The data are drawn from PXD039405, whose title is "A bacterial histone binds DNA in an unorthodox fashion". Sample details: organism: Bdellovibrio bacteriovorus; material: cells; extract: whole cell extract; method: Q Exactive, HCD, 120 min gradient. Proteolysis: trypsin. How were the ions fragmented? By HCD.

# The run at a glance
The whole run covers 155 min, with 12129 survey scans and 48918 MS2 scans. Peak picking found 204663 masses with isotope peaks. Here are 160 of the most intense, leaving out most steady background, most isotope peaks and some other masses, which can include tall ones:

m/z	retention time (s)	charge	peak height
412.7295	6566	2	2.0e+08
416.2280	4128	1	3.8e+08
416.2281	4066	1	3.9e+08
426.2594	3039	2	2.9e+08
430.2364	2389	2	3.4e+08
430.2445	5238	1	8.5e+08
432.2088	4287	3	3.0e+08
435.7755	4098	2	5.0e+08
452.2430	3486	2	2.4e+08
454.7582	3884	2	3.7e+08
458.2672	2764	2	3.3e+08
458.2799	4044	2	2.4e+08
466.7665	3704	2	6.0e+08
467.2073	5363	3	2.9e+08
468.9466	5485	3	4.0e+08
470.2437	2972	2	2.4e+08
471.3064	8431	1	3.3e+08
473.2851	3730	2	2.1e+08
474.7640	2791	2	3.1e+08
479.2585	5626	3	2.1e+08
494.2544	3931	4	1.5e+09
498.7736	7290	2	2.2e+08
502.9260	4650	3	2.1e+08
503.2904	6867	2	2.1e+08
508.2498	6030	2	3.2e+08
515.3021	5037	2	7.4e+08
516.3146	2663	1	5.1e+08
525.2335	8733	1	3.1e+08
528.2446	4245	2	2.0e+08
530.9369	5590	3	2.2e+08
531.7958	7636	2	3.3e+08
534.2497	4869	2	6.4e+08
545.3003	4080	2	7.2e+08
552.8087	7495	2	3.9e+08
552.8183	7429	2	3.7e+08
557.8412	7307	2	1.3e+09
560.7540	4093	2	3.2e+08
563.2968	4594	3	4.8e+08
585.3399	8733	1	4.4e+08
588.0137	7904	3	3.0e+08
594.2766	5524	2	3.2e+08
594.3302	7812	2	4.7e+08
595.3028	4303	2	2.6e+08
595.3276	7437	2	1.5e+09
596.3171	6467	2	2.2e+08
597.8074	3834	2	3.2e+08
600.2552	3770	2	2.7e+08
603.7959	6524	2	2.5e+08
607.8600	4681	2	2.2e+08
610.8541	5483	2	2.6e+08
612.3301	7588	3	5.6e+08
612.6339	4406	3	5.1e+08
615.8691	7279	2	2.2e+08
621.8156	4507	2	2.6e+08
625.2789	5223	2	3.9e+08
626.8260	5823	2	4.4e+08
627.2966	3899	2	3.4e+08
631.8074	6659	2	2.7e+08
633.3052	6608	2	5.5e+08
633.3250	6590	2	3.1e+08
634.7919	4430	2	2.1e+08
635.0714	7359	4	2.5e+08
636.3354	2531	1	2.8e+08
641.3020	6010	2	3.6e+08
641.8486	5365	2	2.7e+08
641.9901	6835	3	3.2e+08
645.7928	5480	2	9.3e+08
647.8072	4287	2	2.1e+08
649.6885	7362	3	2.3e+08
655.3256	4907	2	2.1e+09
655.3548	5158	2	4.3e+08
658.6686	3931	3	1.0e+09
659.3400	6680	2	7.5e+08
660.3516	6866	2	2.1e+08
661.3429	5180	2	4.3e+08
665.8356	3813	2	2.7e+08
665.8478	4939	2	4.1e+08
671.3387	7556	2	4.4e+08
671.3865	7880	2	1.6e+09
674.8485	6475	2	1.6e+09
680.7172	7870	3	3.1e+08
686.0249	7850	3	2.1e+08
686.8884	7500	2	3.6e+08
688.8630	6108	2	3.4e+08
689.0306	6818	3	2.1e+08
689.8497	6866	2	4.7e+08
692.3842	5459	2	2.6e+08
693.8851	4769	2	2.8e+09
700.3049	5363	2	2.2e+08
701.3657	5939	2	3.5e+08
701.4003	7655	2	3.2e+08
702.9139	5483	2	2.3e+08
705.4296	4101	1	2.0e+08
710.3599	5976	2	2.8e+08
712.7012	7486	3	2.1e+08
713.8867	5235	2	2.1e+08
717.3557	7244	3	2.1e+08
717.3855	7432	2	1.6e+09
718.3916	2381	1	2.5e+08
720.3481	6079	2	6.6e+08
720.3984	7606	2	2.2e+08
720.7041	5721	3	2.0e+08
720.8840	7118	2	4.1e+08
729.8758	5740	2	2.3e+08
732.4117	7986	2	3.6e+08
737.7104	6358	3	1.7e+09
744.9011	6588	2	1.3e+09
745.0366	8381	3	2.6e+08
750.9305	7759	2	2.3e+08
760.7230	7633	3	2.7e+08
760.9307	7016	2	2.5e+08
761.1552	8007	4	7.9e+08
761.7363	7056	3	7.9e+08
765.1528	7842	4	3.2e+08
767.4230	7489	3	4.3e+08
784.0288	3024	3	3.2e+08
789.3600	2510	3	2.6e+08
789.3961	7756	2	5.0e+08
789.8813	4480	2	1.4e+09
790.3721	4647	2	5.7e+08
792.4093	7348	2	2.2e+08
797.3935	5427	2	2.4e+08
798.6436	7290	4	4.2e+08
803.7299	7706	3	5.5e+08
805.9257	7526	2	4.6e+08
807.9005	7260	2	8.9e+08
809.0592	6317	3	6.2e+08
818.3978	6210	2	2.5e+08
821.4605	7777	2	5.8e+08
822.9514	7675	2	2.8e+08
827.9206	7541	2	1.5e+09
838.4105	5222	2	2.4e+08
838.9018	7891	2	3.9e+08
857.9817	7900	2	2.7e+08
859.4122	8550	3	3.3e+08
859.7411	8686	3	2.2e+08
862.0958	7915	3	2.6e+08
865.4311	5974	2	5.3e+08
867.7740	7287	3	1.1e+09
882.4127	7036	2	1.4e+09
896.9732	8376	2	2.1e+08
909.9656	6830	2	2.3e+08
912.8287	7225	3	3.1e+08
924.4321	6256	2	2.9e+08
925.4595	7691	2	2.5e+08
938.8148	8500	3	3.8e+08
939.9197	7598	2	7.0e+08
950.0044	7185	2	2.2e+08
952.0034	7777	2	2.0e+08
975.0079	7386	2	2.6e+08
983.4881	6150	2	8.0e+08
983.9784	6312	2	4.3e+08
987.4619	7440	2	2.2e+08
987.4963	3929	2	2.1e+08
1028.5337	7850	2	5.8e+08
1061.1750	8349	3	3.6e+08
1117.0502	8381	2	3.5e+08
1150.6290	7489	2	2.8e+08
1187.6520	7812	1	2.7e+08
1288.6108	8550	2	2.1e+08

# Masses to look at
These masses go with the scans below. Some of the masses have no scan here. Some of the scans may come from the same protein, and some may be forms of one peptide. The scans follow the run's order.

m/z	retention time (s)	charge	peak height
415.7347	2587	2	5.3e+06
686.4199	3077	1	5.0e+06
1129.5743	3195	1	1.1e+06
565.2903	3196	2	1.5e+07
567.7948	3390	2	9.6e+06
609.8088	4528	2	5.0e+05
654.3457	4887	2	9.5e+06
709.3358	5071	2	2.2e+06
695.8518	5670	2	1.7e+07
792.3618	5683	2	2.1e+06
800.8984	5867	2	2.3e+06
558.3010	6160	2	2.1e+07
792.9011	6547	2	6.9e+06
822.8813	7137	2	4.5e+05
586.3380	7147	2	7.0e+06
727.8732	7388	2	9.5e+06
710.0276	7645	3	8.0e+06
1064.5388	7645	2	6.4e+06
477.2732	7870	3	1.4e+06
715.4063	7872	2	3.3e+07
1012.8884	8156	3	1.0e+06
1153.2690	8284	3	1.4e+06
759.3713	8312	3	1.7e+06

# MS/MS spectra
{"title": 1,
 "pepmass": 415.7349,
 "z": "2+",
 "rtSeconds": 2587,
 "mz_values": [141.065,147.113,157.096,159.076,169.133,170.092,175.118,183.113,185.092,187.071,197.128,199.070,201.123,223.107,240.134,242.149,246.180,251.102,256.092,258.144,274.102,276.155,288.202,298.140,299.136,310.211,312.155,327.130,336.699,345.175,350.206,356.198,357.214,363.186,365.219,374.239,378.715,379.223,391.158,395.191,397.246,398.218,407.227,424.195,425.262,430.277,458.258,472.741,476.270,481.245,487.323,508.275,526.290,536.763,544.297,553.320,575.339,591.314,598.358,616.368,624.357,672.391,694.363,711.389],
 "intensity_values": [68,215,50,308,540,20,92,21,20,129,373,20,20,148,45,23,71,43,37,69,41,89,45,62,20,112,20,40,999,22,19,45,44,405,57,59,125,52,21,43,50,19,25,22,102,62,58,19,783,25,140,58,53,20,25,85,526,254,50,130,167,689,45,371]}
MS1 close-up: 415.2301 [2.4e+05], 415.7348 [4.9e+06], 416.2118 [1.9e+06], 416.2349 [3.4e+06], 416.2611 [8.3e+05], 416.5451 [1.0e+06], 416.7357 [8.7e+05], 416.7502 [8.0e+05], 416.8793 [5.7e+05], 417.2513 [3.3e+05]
Peak identities: 147.113 (y_1 +K); 276.155 (y_2 +E); 363.186 (y_3 +S); 476.270 (y_4 +I); 575.339 (y_5 +V); 672.391 (y_6 +P); 336.699 (y_6(2+)); 159.076 (b_2 +SA); 258.144 (y_2-H2O); 345.175 (y_3-H2O); 458.258 (y_4-H2O); 141.065 (b_2-H2O); 169.133 (int(PV-CO)); 183.113 (int(IS-H2O)); 197.128 (int(PV)); 201.123 (int(IS)); 310.211 (int(PVI)); 397.246 (int(PVIS))
Match: SAPVISEK (almost certain, 99%)

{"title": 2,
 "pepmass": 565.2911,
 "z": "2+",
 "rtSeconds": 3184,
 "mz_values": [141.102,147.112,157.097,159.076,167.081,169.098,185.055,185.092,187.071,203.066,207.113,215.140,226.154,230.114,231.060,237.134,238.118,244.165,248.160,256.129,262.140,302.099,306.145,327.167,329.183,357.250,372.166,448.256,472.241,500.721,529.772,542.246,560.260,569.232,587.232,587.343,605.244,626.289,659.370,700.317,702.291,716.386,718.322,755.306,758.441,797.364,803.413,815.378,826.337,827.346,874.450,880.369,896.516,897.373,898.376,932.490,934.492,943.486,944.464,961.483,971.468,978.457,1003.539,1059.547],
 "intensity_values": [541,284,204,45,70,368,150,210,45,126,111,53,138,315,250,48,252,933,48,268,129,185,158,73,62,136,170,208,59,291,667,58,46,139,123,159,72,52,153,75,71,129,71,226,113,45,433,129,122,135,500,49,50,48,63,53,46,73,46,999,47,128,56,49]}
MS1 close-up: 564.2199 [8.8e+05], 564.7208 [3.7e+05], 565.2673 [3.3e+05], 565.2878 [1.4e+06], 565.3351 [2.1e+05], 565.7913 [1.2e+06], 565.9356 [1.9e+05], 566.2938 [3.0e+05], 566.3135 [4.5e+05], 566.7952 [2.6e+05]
Peak identities: 147.112 (y_1 +K); 244.165 (y_2 +P); 357.250 (y_3 +L); 587.343 (y_5 +TE); 716.386 (y_6 +E); 803.413 (y_7 +S); 874.450 (y_8 +A); 961.483 (y_9 +S); 529.772 (y_10(2+) +P); 169.098 (b_2 +AP); 256.129 (b_3 +S); 327.167 (b_4 +A); 226.154 (y_2-H2O); 944.464 (y_9-NH3); 472.241 (y_9-H2O(2+)); 238.118 (b_3-H2O); 141.102 (a_2); 157.097 (int(PS-CO)); 159.076 (int(SA)); 167.081 (int(PS-H2O)); 185.092 (int(PS))
Match: APSASETELPK (almost certain, 99%)

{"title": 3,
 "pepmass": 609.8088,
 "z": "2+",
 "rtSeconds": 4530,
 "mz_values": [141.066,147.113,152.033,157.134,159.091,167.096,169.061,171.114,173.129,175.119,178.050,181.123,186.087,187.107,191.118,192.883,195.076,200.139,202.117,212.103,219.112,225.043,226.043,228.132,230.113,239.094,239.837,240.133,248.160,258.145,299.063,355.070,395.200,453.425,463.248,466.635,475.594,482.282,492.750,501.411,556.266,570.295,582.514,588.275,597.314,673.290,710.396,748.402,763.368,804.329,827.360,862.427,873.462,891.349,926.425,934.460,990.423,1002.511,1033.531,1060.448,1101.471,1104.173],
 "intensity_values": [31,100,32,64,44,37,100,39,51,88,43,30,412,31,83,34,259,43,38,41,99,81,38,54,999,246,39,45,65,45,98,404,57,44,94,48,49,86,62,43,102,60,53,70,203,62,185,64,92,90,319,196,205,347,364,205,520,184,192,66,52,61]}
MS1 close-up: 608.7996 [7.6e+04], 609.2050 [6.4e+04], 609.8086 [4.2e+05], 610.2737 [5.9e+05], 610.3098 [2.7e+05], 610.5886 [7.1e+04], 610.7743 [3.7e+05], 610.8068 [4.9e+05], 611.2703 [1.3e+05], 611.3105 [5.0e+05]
Peak identities: 147.113 (y_1 +K); 248.160 (y_2 +T); 463.248 (y_4 +NT); 748.402 (y_6 +WV); 934.460 (y_8 +AD); 1033.531 (y_9 +V); 186.087 (b_2 +GQ); 169.061 (b_2-NH3); 159.091 (immonium W)
Match: GQVADWVNTTK (almost certain, 99%)

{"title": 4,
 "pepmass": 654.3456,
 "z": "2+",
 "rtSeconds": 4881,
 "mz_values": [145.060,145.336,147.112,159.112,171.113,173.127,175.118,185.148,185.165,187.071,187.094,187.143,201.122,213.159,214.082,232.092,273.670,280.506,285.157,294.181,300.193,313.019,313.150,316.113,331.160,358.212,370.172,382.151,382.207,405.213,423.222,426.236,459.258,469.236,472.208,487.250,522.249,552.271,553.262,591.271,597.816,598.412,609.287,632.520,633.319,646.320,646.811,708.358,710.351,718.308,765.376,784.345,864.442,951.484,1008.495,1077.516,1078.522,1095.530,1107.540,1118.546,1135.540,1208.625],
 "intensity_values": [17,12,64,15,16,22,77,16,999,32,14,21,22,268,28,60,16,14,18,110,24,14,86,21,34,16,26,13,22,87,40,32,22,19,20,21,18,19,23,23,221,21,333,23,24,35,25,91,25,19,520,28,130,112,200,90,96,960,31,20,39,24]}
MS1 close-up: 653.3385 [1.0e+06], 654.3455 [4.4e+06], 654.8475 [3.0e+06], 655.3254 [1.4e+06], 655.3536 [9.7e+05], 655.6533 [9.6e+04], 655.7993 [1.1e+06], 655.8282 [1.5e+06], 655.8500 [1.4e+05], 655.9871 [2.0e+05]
Peak identities: 147.112 (y_1 +K); 294.181 (y_2 +F); 423.222 (y_3 +E); 552.271 (y_4 +E); 609.287 (y_5 +G); 708.358 (y_6 +V); 765.376 (y_7 +G); 864.442 (y_8 +V); 951.484 (y_9 +S); 1008.495 (y_10 +G); 1095.530 (y_11 +S); 1208.625 (y_12 +I); 213.159 (b_2 +VI); 300.193 (b_3 +S); 405.213 (y_3-H2O); 591.271 (y_5-H2O); 1077.516 (y_11-H2O); 1078.522 (y_11-NH3); 426.236 (b_5-H2O); 185.165 (a_2); 145.060 (int(SG)); 173.127 (int(IS-CO)); 187.071 (int(GE)); 201.122 (int(IS)); 214.082 (int(SGS-H2O)); 232.092 (int(SGS)); 316.113 (int(GEE)); 331.160 (int(SGSV))
Match: VISGSVGVGEEFK (almost certain, 99%)

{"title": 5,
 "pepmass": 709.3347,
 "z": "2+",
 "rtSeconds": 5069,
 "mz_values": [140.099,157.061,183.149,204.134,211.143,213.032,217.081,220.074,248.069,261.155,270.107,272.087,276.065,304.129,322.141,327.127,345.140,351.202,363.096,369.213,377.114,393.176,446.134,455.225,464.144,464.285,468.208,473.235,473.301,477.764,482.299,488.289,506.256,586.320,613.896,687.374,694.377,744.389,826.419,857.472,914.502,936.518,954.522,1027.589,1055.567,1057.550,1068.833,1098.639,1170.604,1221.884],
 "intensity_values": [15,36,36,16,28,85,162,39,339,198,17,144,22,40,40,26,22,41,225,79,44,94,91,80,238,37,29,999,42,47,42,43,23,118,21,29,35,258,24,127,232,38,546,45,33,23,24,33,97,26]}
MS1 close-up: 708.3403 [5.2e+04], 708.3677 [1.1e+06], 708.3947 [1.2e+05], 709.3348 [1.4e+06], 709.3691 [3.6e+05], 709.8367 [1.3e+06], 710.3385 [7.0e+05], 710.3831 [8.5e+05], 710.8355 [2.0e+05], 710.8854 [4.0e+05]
Peak identities: 204.134 (y_2 +GK); 261.155 (y_3 +G); 473.235 (y_5 +PD); 586.320 (y_6 +I); 687.374 (y_7 +T); 744.389 (y_8 +G); 857.472 (y_9 +L); 954.522 (y_10 +P); 477.764 (y_10(2+)); 1055.567 (y_11 +T); 1170.604 (y_12 +D); 248.069 (b_2 +SC[Carbamidomethyl]); 363.096 (b_3 +D); 464.144 (b_4 +T); 455.225 (y_5-H2O); 936.518 (y_10-H2O); 446.134 (b_4-H2O); 220.074 (a_2); 183.149 (int(PL-CO)); 211.143 (int(PL)); 217.081 (int(DT)); 270.107 (int(PDG)); 276.065 (int(C[Carbamidomethyl]D)); 327.127 (int(PDGG)); 369.213 (int(TPLG)); 377.114 (int(C[Carbamidomethyl]DT)); 482.299 (int(PLGTI))
Match: SC[Carbamidomethyl]DTPLGTIPDGGK (almost certain, 99%)

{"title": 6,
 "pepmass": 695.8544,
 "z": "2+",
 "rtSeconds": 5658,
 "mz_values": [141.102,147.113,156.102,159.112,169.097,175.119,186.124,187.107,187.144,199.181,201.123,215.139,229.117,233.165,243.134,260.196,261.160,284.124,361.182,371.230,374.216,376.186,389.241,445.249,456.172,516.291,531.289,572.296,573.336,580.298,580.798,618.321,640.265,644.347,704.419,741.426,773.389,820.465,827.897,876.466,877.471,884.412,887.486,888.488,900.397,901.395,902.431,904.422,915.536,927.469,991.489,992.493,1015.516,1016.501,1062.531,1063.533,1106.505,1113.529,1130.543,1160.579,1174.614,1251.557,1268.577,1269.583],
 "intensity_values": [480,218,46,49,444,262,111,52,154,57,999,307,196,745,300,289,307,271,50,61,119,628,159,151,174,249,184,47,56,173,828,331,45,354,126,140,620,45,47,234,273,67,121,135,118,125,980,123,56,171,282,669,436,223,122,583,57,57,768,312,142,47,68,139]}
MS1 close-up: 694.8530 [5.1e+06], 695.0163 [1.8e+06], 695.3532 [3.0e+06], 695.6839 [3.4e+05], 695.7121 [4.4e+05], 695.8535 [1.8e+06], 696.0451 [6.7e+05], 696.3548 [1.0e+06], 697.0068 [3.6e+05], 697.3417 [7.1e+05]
Peak identities: 175.119 (y_1 +R); 374.216 (y_3 +QA); 445.249 (y_4 +A); 516.291 (y_5 +A); 644.347 (y_6 +Q); 773.389 (y_7 +E); 902.431 (y_8 +E); 1015.516 (y_9 +I); 1130.543 (y_10 +D); 261.160 (b_2 +FL); 376.186 (b_3 +D); 233.165 (a_2)
Match: FLDIEEQAAQAR (almost certain, 99%)
Another precursor seems to contribute: DIPADGDTTIEIK [z=2] - 147.113 (y_1); 229.117 (b_2); 260.196 (y_2); 389.241 (y_3); 704.419 (y_6); 876.466 (y_8); 991.489 (y_9); 1062.531 (y_10)

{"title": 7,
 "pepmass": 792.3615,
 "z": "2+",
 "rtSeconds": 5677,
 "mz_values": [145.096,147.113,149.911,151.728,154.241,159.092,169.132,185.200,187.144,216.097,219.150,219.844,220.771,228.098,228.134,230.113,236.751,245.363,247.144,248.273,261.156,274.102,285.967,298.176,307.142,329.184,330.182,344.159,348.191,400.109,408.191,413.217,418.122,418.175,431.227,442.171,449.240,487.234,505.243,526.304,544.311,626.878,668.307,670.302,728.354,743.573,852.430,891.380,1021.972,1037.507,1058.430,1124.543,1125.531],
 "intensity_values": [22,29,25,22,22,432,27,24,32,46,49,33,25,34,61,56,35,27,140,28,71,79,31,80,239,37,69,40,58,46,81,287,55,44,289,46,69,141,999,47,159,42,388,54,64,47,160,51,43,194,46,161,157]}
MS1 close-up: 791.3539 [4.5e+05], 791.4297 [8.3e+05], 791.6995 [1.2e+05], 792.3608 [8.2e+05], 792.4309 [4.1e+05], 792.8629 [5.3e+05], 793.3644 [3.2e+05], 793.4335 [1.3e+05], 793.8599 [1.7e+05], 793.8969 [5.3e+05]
Peak identities: 147.113 (y_1 +K); 307.142 (y_2 +C[Carbamidomethyl]); 408.191 (y_3 +T); 505.243 (y_4 +P); 668.307 (y_5 +Y); 852.430 (y_7 +AI); 1037.507 (y_9 +GQ); 1124.543 (y_10 +S); 274.102 (b_3 +DGT); 487.234 (y_4-H2O); 442.171 (b_4-H2O); 348.191 (int(AIY)); 159.092 (immonium W)
Match: DGTWSGQAIYPTC[Carbamidomethyl]K (almost certain, 99%)

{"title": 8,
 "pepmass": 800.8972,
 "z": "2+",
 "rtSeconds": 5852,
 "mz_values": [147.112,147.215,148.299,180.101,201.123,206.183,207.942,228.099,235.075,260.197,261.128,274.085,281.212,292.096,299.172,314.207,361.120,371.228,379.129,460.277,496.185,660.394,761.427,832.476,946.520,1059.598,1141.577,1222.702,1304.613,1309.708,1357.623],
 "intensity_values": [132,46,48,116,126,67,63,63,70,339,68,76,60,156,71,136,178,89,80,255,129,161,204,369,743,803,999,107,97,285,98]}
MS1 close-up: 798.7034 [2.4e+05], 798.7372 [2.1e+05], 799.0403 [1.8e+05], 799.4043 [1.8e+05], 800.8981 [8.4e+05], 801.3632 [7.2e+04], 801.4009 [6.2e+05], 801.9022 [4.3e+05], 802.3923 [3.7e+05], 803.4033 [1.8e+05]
Peak identities: 147.112 (y_1 +K); 260.197 (y_2 +I); 460.277 (y_4 +AE); 660.394 (y_6 +SI); 832.476 (y_8 +AT); 946.520 (y_9 +N); 1059.598 (y_10 +I); 1309.708 (y_12 +SY); 292.096 (b_3 +SGM[Oxidation]); 379.129 (b_4 +S); 371.228 (y_3-H2O); 228.099 (b_3-CH4SO); 274.085 (b_3-H2O); 361.120 (b_4-H2O); 201.123 (int(SI)); 235.075 (int(M[Oxidation]S)); 299.172 (int(INA))
Match: SGM[Oxidation]SYINATSIAEIK (almost certain, 99%)

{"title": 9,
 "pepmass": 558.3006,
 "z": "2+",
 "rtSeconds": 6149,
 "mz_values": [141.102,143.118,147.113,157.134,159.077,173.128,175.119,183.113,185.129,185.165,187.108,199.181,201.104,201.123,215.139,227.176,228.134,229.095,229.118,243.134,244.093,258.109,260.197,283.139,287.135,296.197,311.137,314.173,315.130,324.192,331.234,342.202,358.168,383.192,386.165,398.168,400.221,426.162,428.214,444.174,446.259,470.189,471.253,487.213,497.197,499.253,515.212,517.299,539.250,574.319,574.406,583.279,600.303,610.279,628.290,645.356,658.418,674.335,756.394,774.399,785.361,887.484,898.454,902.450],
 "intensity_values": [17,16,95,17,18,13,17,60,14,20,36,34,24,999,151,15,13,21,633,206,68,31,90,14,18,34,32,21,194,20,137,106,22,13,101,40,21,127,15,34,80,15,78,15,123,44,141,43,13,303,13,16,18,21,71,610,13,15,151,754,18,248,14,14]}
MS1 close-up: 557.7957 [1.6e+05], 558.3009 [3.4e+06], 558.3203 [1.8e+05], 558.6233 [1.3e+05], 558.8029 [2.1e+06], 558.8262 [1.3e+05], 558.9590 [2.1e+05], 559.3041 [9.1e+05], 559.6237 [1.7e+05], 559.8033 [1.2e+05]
Peak identities: 147.113 (y_1 +K); 260.197 (y_2 +I); 331.234 (y_3 +A); 446.259 (y_4 +D); 517.299 (y_5 +A); 574.319 (y_6 +G); 645.356 (y_7 +A); 774.399 (y_8 +E); 887.484 (y_9 +I); 229.118 (b_2 +DL); 342.202 (b_3 +I); 785.361 (b_8); 314.173 (y_7-H2O(2+)); 756.394 (y_8-H2O); 324.192 (b_3-H2O); 201.123 (a_2); 157.134 (int(AI-CO)); 185.129 (int(AI)); 199.181 (int(LI-CO)); 215.139 (int(IE-CO)); 227.176 (int(LI)); 243.134 (int(IE)); 244.093 (int(GAD)); 258.109 (int(EAG)); 315.130 (int(AGAD))
Match: DLIEAGADAIK (almost certain, 99%)

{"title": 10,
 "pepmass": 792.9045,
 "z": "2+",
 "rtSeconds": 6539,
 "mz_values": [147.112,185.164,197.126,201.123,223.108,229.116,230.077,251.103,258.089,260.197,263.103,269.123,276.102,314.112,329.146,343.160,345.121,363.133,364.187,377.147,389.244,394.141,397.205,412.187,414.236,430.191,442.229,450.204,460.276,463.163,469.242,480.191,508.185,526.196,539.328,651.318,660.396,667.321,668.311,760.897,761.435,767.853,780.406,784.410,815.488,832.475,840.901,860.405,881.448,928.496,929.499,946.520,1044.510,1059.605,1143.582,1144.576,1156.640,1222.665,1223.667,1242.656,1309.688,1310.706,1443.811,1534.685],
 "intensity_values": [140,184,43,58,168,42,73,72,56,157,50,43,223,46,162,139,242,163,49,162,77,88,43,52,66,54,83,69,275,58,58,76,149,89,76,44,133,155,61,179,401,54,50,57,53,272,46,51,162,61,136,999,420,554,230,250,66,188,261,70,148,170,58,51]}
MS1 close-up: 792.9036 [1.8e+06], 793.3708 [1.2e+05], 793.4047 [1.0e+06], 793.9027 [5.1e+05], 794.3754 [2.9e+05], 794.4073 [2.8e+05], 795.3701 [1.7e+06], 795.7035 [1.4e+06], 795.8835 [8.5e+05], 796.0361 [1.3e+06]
Against scan 8, the neutral mass is about 15.99 Da lighter. The peaks in common include scan 8's y_1, y_2, y_4, y_6, y_8, y_9, y_10 and y_12.
Peak identities: 147.112 (y_1 +K); 260.197 (y_2 +I); 389.244 (y_3 +E); 460.276 (y_4 +A); 660.396 (y_6 +SI); 761.435 (y_7 +T); 832.475 (y_8 +A); 946.520 (y_9 +N); 1059.605 (y_10 +I); 1222.665 (y_11 +Y); 1309.688 (y_12 +S); 276.102 (b_3 +SGM); 363.133 (b_4 +S); 526.196 (b_5 +Y); 929.499 (y_9-NH3); 258.089 (b_3-H2O); 345.121 (b_4-H2O); 508.185 (b_5-H2O); 201.123 (int(SI)); 223.108 (int(SY-CO)); 251.103 (int(SY)); 364.187 (int(SYI)); 1223.667 (y_11+i)
Match: SGMSYINATSIAEIK (almost certain, 99%)

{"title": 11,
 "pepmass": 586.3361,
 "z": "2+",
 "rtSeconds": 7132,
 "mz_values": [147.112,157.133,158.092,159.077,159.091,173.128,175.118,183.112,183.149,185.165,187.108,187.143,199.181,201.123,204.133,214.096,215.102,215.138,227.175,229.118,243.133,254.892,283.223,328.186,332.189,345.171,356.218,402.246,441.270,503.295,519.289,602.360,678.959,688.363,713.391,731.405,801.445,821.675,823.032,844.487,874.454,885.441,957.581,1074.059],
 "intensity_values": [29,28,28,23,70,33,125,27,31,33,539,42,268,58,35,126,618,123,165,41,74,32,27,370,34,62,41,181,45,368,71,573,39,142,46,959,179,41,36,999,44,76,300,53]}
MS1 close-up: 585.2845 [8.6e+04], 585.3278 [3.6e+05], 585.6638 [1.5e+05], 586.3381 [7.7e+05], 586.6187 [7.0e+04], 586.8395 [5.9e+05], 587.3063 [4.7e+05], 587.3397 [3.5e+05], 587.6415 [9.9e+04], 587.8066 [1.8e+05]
Peak identities: 175.118 (y_1 +R); 402.246 (y_4 +GGI); 503.295 (y_5 +T); 602.360 (y_6 +V); 731.405 (y_7 +E); 844.487 (y_8 +L); 215.102 (b_2 +DV); 328.186 (b_3 +I); 441.270 (b_4 +L); 158.092 (y_1-NH3); 713.391 (y_7-H2O); 187.108 (a_2); 159.077 (int(TG)); 173.128 (int(VT-CO)); 183.112 (int(VT-H2O)); 199.181 (int(IL-CO)); 201.123 (int(VT)); 215.138 (int(LE-CO)); 227.175 (int(IL)); 229.118 (int(EV)); 243.133 (int(LE)); 356.218 (int(ILE))
Match: DVILEVTGGIR (almost certain, 99%)

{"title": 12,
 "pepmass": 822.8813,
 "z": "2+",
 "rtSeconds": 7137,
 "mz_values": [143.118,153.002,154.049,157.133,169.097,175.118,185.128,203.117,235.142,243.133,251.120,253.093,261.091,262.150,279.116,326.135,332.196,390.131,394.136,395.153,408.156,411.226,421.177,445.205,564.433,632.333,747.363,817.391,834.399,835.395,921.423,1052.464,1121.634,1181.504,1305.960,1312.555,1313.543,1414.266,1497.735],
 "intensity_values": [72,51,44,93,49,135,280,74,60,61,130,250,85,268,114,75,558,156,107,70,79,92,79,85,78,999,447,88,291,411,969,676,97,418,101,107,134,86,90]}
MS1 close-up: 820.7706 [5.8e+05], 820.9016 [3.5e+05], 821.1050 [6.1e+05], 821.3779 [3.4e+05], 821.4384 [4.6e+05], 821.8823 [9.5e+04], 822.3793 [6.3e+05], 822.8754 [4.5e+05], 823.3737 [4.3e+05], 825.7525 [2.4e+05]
Peak identities: 175.118 (y_1 +R); 262.150 (y_2 +S); 632.333 (y_6); 747.363 (y_7 +N[Deamidated]); 834.399 (y_8 +S); 921.423 (y_9 +S); 1052.464 (y_10 +M); 1181.504 (y_11 +E); 1312.555 (y_12 +M); 185.128 (b_2 +AL); 332.196 (b_3 +F); 445.205 (y_4-NH3); 157.133 (a_2); 251.120 (int(FM-CO)); 261.091 (int(ME)); 279.116 (int(FM)); 408.156 (int(FME))
Match: ALFMEMSSN[Deamidated]GIAESR isolated at M+1 (about even, 60%); alternatively something else (about even, 40%)

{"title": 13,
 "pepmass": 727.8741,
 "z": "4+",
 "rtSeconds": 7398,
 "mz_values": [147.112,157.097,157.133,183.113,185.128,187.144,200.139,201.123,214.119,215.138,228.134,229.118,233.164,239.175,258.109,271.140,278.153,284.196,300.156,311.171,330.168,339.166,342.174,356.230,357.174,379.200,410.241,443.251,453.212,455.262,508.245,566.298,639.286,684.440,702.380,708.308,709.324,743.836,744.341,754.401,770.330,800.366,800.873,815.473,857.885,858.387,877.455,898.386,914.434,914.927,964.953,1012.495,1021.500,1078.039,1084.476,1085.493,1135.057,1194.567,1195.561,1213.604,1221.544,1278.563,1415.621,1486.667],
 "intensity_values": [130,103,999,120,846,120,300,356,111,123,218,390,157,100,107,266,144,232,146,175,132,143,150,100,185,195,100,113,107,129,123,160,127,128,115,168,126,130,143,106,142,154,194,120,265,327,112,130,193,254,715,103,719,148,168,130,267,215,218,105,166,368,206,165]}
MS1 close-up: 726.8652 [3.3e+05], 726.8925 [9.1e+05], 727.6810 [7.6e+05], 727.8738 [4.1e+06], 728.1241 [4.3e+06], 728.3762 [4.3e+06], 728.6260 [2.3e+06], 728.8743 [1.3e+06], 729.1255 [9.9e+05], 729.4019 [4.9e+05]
Peak identities: 147.112 (y_1 +K); 278.153 (y_2 +M); 379.200 (y_3 +T); 508.245 (y_4 +E); 639.286 (y_5 +M); 770.330 (y_6 +M); 898.386 (y_7 +Q); 1084.476 (y_9 +SV); 1221.544 (y_10 +H); 1278.563 (y_11 +G); 1415.621 (y_12 +H); 708.308 (y_12(2+)); 1486.667 (y_13 +A); 743.836 (y_13(2+)); 800.366 (y_14(2+) +I); 857.885 (y_15(2+) +D); 914.434 (y_16(2+) +I); 964.953 (y_17(2+) +T); 1021.500 (y_18(2+) +I); 1078.039 (y_19(2+) +I); 1135.057 (y_20(2+) +N); 185.128 (b_2 +AL); 284.196 (b_3 +V); 754.401 (b_8); 1012.495 (y_18-H2O(2+)); 157.133 (a_2); 157.097 (int(GV)); 187.144 (int(IT-CO)); 200.139 (int(NI-CO)); 201.123 (int(VE-CO)); 214.119 (int(VN)); 215.138 (int(IT)); 228.134 (int(NI)); 229.118 (int(VE)); 258.109 (int(EAG)); 271.140 (int(GVN)); 300.156 (int(VEA)); 330.168 (int(TID)); 357.174 (int(VEAG)); 443.251 (int(ITID)); 744.341 (y_13(2+)+i); 800.873 (y_14(2+)+i); 858.387 (y_15(2+)+i)
Match: ALVEAGVNIITIDIAHGHSVQMMETMK (almost certain, 99%)

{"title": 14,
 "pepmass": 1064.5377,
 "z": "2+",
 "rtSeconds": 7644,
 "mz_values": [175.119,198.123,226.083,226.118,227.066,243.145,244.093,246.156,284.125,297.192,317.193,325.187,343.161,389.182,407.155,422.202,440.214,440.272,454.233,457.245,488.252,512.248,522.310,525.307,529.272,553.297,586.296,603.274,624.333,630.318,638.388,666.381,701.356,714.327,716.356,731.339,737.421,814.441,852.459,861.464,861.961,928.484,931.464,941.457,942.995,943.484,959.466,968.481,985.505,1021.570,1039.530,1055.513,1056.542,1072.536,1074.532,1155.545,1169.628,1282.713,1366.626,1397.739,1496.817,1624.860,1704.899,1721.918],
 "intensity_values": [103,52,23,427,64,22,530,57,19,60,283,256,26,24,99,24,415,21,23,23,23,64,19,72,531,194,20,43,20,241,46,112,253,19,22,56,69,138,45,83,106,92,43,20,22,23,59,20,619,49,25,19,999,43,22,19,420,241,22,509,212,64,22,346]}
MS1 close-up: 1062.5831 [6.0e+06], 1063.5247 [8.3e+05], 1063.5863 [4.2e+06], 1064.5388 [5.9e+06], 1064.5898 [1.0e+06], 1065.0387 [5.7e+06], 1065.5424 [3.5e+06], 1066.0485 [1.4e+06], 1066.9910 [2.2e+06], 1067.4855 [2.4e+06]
Peak identities: 175.119 (y_1 +R); 246.156 (y_2 +A); 317.193 (y_3 +A); 529.272 (y_5 +PD); 630.318 (y_6 +T); 701.356 (y_7 +A); 814.441 (y_8 +L); 928.484 (y_9 +N); 985.505 (y_10 +G); 1056.542 (y_11 +A); 1169.628 (y_12 +I); 1282.713 (y_13 +L); 1397.739 (y_14 +D); 1496.817 (y_15 +V); 1624.860 (y_16 +Q); 1721.918 (y_17 +P); 861.464 (y_17(2+)); 942.995 (y_18(2+) +Y); 244.093 (b_2 +DQ); 407.155 (b_3 +Y); 731.339 (b_6 +PQV); 1072.536 (b_9 +DLI); 512.248 (y_5-NH3); 968.481 (y_10-NH3); 1704.899 (y_17-NH3); 852.459 (y_17-H2O(2+)); 226.083 (b_2-H2O); 227.066 (b_2-NH3); 198.123 (int(PQ-CO)); 226.118 (int(PQ)); 284.125 (int(PDA)); 325.187 (int(PQV)); 343.161 (int(QVD)); 389.182 (int(QYP)); 440.214 (int(PQVD)); 488.252 (int(YPQV)); 553.297 (int(PQVDL)); 666.381 (int(PQVDLI)); 861.961 (y_17(2+)+i)
Match: DQYPQVDLIAGNLATPDAAR (almost certain, 99%)

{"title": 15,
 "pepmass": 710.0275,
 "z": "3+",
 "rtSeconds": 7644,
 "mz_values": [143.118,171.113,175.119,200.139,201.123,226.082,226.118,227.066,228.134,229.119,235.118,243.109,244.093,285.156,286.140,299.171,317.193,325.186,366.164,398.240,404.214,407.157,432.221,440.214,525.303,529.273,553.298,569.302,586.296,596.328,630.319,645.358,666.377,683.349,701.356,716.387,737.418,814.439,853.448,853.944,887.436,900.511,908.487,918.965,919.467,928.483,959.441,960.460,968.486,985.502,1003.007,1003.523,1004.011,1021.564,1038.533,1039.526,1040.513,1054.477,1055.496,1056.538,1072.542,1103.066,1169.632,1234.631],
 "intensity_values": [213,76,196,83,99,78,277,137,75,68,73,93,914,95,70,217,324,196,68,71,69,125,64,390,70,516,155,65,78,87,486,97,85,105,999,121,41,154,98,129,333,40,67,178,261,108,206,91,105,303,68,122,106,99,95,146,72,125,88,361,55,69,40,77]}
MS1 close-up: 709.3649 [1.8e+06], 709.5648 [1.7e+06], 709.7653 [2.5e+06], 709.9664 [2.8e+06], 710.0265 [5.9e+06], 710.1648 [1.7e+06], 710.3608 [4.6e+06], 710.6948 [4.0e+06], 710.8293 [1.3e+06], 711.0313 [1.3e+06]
The same neutral mass as scan 14, at another charge and at about the same time. Recurring here: scan 14's y_5, y_6, y_7, y_8, y_9, y_10, y_11 and y_12.
Peak identities: 175.119 (y_1 +R); 317.193 (y_3 +AA); 432.221 (y_4 +D); 529.273 (y_5 +P); 630.319 (y_6 +T); 701.356 (y_7 +A); 814.439 (y_8 +L); 928.483 (y_9 +N); 985.502 (y_10 +G); 1056.538 (y_11 +A); 1169.632 (y_12 +I); 244.093 (b_2 +DQ); 407.157 (b_3 +Y); 959.441 (b_8); 1072.542 (b_9 +I); 683.349 (y_7-H2O); 968.486 (y_10-NH3); 1038.533 (y_11-H2O); 1039.526 (y_11-NH3); 226.082 (b_2-H2O); 227.066 (b_2-NH3); 1055.496 (b_9-NH3); 200.139 (int(QV-CO)); 201.123 (int(DL-CO)); 226.118 (int(PQ)); 228.134 (int(QV)); 229.119 (int(DL)); 243.109 (int(AGN)); 285.156 (int(GNL)); 299.171 (int(NLA)); 325.186 (int(PQV)); 440.214 (int(PQVD)); 553.298 (int(PQVDL)); 666.377 (int(PQVDLI))
Match: DQYPQVDLIAGNLATPDAAR (almost certain, 99%)

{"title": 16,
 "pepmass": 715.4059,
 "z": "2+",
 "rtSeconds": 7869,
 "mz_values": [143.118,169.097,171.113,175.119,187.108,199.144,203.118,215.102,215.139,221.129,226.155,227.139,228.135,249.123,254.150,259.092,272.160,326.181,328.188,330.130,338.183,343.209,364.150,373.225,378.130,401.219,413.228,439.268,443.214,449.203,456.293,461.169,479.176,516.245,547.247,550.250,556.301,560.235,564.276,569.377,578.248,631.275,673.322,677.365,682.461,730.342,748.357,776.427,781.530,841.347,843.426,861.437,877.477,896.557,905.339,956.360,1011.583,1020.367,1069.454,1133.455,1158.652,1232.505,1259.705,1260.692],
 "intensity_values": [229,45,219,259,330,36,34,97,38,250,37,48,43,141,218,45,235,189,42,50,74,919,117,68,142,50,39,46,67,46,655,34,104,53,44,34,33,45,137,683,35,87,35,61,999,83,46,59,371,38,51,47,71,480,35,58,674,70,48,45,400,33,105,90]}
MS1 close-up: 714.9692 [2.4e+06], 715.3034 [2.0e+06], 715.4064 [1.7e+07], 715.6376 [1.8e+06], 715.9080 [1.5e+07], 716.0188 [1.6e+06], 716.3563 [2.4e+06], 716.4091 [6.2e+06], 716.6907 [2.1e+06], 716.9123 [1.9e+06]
Peak identities: 175.119 (y_1 +R); 343.209 (y_3 +PA); 456.293 (y_4 +I); 569.377 (y_5 +I); 682.461 (y_6 +L); 781.530 (y_7 +V); 896.557 (y_8 +D); 1011.583 (y_9 +D); 1158.652 (y_10 +F); 1259.705 (y_11 +T); 171.113 (b_2 +GL); 272.160 (b_3 +T); 748.357 (b_7); 861.437 (b_8 +L); 326.181 (y_3-NH3); 439.268 (y_4-NH3); 254.150 (b_3-H2O); 401.219 (b_4-H2O); 516.245 (b_5-H2O); 631.275 (b_6-H2O); 730.342 (b_7-H2O); 843.426 (b_8-H2O); 143.118 (a_2); 169.097 (int(PA)); 215.139 (int(LT)); 221.129 (int(TF-CO)); 249.123 (int(TF)); 328.188 (int(DVL)); 330.130 (int(DDV)); 364.150 (int(TFD)); 378.130 (int(FDD)); 443.214 (int(DDVL)); 479.176 (int(TFDD))
Match: GLTFDDVLIIPAR (almost certain, 99%)
Another precursor seems to contribute: DVEEFLNYLDDM[Oxidation]DDTHR [z=3] - 215.102 (b_2); 413.228 (y_3); 905.339 (y_7); 1020.367 (y_8); 1133.455 (y_9)

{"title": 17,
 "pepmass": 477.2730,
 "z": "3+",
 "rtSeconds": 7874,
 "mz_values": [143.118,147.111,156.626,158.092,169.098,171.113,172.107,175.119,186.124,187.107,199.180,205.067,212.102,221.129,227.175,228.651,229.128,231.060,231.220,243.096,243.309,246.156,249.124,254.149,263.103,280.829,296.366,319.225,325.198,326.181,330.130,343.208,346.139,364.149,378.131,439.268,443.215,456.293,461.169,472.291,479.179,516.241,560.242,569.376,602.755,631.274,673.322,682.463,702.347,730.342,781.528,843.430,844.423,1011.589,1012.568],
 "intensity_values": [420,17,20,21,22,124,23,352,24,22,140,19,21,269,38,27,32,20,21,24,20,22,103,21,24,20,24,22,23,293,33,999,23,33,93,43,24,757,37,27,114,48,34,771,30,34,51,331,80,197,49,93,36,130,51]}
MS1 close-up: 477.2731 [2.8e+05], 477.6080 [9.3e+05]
Same neutral mass as scan 16, at another charge and at about the same time. Shared peaks include that scan's b_2, y_1, y_3, y_4, y_5, y_6, y_7 and y_9.
Peak identities: 175.119 (y_1 +R); 246.156 (y_2 +A); 343.208 (y_3 +P); 172.107 (y_3(2+)); 456.293 (y_4 +I); 228.651 (y_4(2+)); 569.376 (y_5 +I); 682.463 (y_6 +L); 781.528 (y_7 +V); 1011.589 (y_9 +DD); 171.113 (b_2 +GL); 158.092 (y_1-NH3); 229.128 (y_2-NH3); 325.198 (y_3-H2O); 326.181 (y_3-NH3); 439.268 (y_4-NH3); 254.149 (b_3-H2O); 516.241 (b_5-H2O); 631.274 (b_6-H2O); 730.342 (b_7-H2O); 843.430 (b_8-H2O); 143.118 (a_2); 169.098 (int(PA)); 199.180 (int(LI-CO)); 221.129 (int(TF-CO)); 227.175 (int(LI)); 231.060 (int(DD)); 249.124 (int(TF)); 263.103 (int(FD)); 330.130 (int(DDV)); 346.139 (int(TFD-H2O)); 364.149 (int(TFD)); 378.131 (int(FDD)); 443.215 (int(DDVL)); 479.179 (int(TFDD))
Match: GLTFDDVLIIPAR (almost certain, 99%)

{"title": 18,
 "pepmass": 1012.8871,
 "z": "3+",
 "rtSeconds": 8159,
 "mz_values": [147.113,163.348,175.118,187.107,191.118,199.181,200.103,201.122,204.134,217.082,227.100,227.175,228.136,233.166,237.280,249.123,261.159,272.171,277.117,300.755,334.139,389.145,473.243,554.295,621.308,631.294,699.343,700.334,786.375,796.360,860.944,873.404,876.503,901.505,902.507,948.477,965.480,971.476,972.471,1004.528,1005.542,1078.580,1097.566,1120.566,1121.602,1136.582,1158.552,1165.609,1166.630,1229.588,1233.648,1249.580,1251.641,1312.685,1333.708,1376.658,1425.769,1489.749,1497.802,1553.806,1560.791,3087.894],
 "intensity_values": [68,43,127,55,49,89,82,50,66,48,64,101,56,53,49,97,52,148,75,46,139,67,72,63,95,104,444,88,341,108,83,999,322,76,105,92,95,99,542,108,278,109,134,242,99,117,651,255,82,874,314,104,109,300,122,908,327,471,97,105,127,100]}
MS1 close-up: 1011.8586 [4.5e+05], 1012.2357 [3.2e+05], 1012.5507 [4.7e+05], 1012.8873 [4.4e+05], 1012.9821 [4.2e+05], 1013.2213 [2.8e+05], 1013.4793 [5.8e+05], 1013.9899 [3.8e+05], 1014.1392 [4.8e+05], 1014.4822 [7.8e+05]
Peak identities: none made
Match: none found
Several fragments fit a peptide of similar m/z: FEGMALFAWVSSPENSPR [z=2] - 175.118 (y_1); 272.171 (y_2); 277.117 (b_2); 334.139 (b_3); 473.243 (y_4); 699.343 (y_6); 786.375 (y_7); 873.404 (y_8); 972.471 (y_9); 1158.552 (y_10); 1229.588 (y_11); 1376.658 (y_12); 1489.749 (y_13); 1560.791 (y_14)

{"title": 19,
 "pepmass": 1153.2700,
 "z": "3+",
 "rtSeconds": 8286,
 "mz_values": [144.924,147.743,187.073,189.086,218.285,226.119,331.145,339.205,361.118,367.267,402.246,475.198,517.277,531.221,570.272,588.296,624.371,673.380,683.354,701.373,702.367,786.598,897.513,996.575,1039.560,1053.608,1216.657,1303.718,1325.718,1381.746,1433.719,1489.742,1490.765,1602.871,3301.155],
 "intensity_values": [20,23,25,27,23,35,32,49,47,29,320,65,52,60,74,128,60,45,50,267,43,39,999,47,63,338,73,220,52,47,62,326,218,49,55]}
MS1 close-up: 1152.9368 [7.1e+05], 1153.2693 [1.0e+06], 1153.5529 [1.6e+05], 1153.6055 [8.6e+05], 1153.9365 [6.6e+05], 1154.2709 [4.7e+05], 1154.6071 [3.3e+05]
Peak identities: 402.246 (y_4); 517.277 (y_5 +D); 897.513 (y_9); 996.575 (y_10 +V); 1053.608 (y_11 +G); 1216.657 (y_12 +Y); 1303.718 (y_13 +S); 1489.742 (y_15 +GE); 1602.871 (y_16 +I); 701.373 (b_7); 1039.560 (b_10 +PQL); 1381.746 (b_14); 683.354 (b_7-H2O); 187.073 (int(GE)); 226.119 (int(PQ)); 331.145 (int(GLC[Carbamidomethyl])); 339.205 (int(PQL)); 361.118 (int(C[Carbamidomethyl]AE)); 624.371 (int(PQLTAI))
Match: IITGC[Carbamidomethyl]GVPQLTAIGLC[Carbamidomethyl]AEIGESYGVPVIADGGIR isolated at M+1 (highly likely, 90%)

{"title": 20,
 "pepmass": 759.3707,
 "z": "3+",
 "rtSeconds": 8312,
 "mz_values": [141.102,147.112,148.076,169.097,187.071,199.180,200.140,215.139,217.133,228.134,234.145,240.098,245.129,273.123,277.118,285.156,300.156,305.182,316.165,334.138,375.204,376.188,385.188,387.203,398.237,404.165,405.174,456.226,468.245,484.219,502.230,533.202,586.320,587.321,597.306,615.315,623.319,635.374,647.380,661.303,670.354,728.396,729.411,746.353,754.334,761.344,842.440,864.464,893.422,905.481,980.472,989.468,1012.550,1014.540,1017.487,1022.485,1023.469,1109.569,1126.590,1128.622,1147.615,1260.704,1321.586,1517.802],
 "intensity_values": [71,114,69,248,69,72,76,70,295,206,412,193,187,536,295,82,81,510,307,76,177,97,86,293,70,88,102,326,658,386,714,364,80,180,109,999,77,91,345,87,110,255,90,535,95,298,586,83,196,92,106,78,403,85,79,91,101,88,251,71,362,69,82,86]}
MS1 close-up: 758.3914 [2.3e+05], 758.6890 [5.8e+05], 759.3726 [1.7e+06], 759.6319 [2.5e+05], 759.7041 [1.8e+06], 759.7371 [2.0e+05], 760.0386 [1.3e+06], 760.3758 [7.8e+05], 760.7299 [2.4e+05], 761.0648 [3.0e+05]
Peak identities: none made
Match: no confident match

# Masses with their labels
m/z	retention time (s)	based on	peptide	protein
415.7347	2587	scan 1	SAPVISEK	Lipoprotein (Q6MLU2)
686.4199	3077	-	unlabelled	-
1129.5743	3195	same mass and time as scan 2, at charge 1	APSASETELPK	Lipoprotein (Q6MLU2)
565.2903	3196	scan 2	APSASETELPK	Lipoprotein (Q6MLU2)
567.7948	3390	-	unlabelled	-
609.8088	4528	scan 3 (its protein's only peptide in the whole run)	GQVADWVNTTK	Putative cysteine protease (Transglutaminase-like) (Q6MGP1) (rests on one peptide)
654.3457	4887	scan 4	VISGSVGVGEEFK	Guanosine monophosphate reductase (A0A1Z3N8V4)
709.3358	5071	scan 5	SC[Carbamidomethyl]DTPLGTIPDGGK	Lipoprotein (Q6MLU2)
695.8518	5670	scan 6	FLDIEEQAAQAR	Guanosine monophosphate reductase (A0A1Z3N8V4)
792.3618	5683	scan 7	DGTWSGQAIYPTC[Carbamidomethyl]K	Lipoprotein (Q6MLU2)
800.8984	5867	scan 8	SGM[Oxidation]SYINATSIAEIK	Guanosine monophosphate reductase (A0A1Z3N8V4)
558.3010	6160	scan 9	DLIEAGADAIK	Guanosine monophosphate reductase (A0A1Z3N8V4)
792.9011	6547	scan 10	SGMSYINATSIAEIK	Guanosine monophosphate reductase (A0A1Z3N8V4)
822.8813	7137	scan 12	ALFMEMSSN[Deamidated]GIAESR isolated at M+1 (uncertain)	Guanosine monophosphate reductase (A0A1Z3N8V4), if the peptide is right
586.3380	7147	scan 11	DVILEVTGGIR	Guanosine monophosphate reductase (A0A1Z3N8V4)
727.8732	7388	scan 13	ALVEAGVNIITIDIAHGHSVQMMETMK	Guanosine monophosphate reductase (A0A1Z3N8V4)
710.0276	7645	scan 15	DQYPQVDLIAGNLATPDAAR	Guanosine monophosphate reductase (A0A1Z3N8V4)
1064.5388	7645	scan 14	DQYPQVDLIAGNLATPDAAR	Guanosine monophosphate reductase (A0A1Z3N8V4)
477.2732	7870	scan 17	GLTFDDVLIIPAR	Guanosine monophosphate reductase (A0A1Z3N8V4)
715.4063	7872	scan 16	GLTFDDVLIIPAR	Guanosine monophosphate reductase (A0A1Z3N8V4)
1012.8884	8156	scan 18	unlabelled	-
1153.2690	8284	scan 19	IITGC[Carbamidomethyl]GVPQLTAIGLC[Carbamidomethyl]AEIGESYGVPVIADGGIR isolated at M+1	Guanosine monophosphate reductase (A0A1Z3N8V4)
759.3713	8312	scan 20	unlabelled	-

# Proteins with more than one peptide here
- Scans 1, 2, 5 and 7: 4 peptides of Lipoprotein (Bd1913, Q6MLU2). These scans cover residues 22-32, 59-66, 68-81 and 105-118 of its 123 residues.
- Scans 4, 6, 8, 9, 10, 11, 13, 14, 15, 16, 17 and 19: 9 peptides of Guanosine monophosphate reductase (B9G79_10140, A0A1Z3N8V4). These scans cover residues 13-25, 79-90, 99-111, 116-142, 146-176, 189-222 and 298-323 of its 346 residues. Scan 12 may belong here too.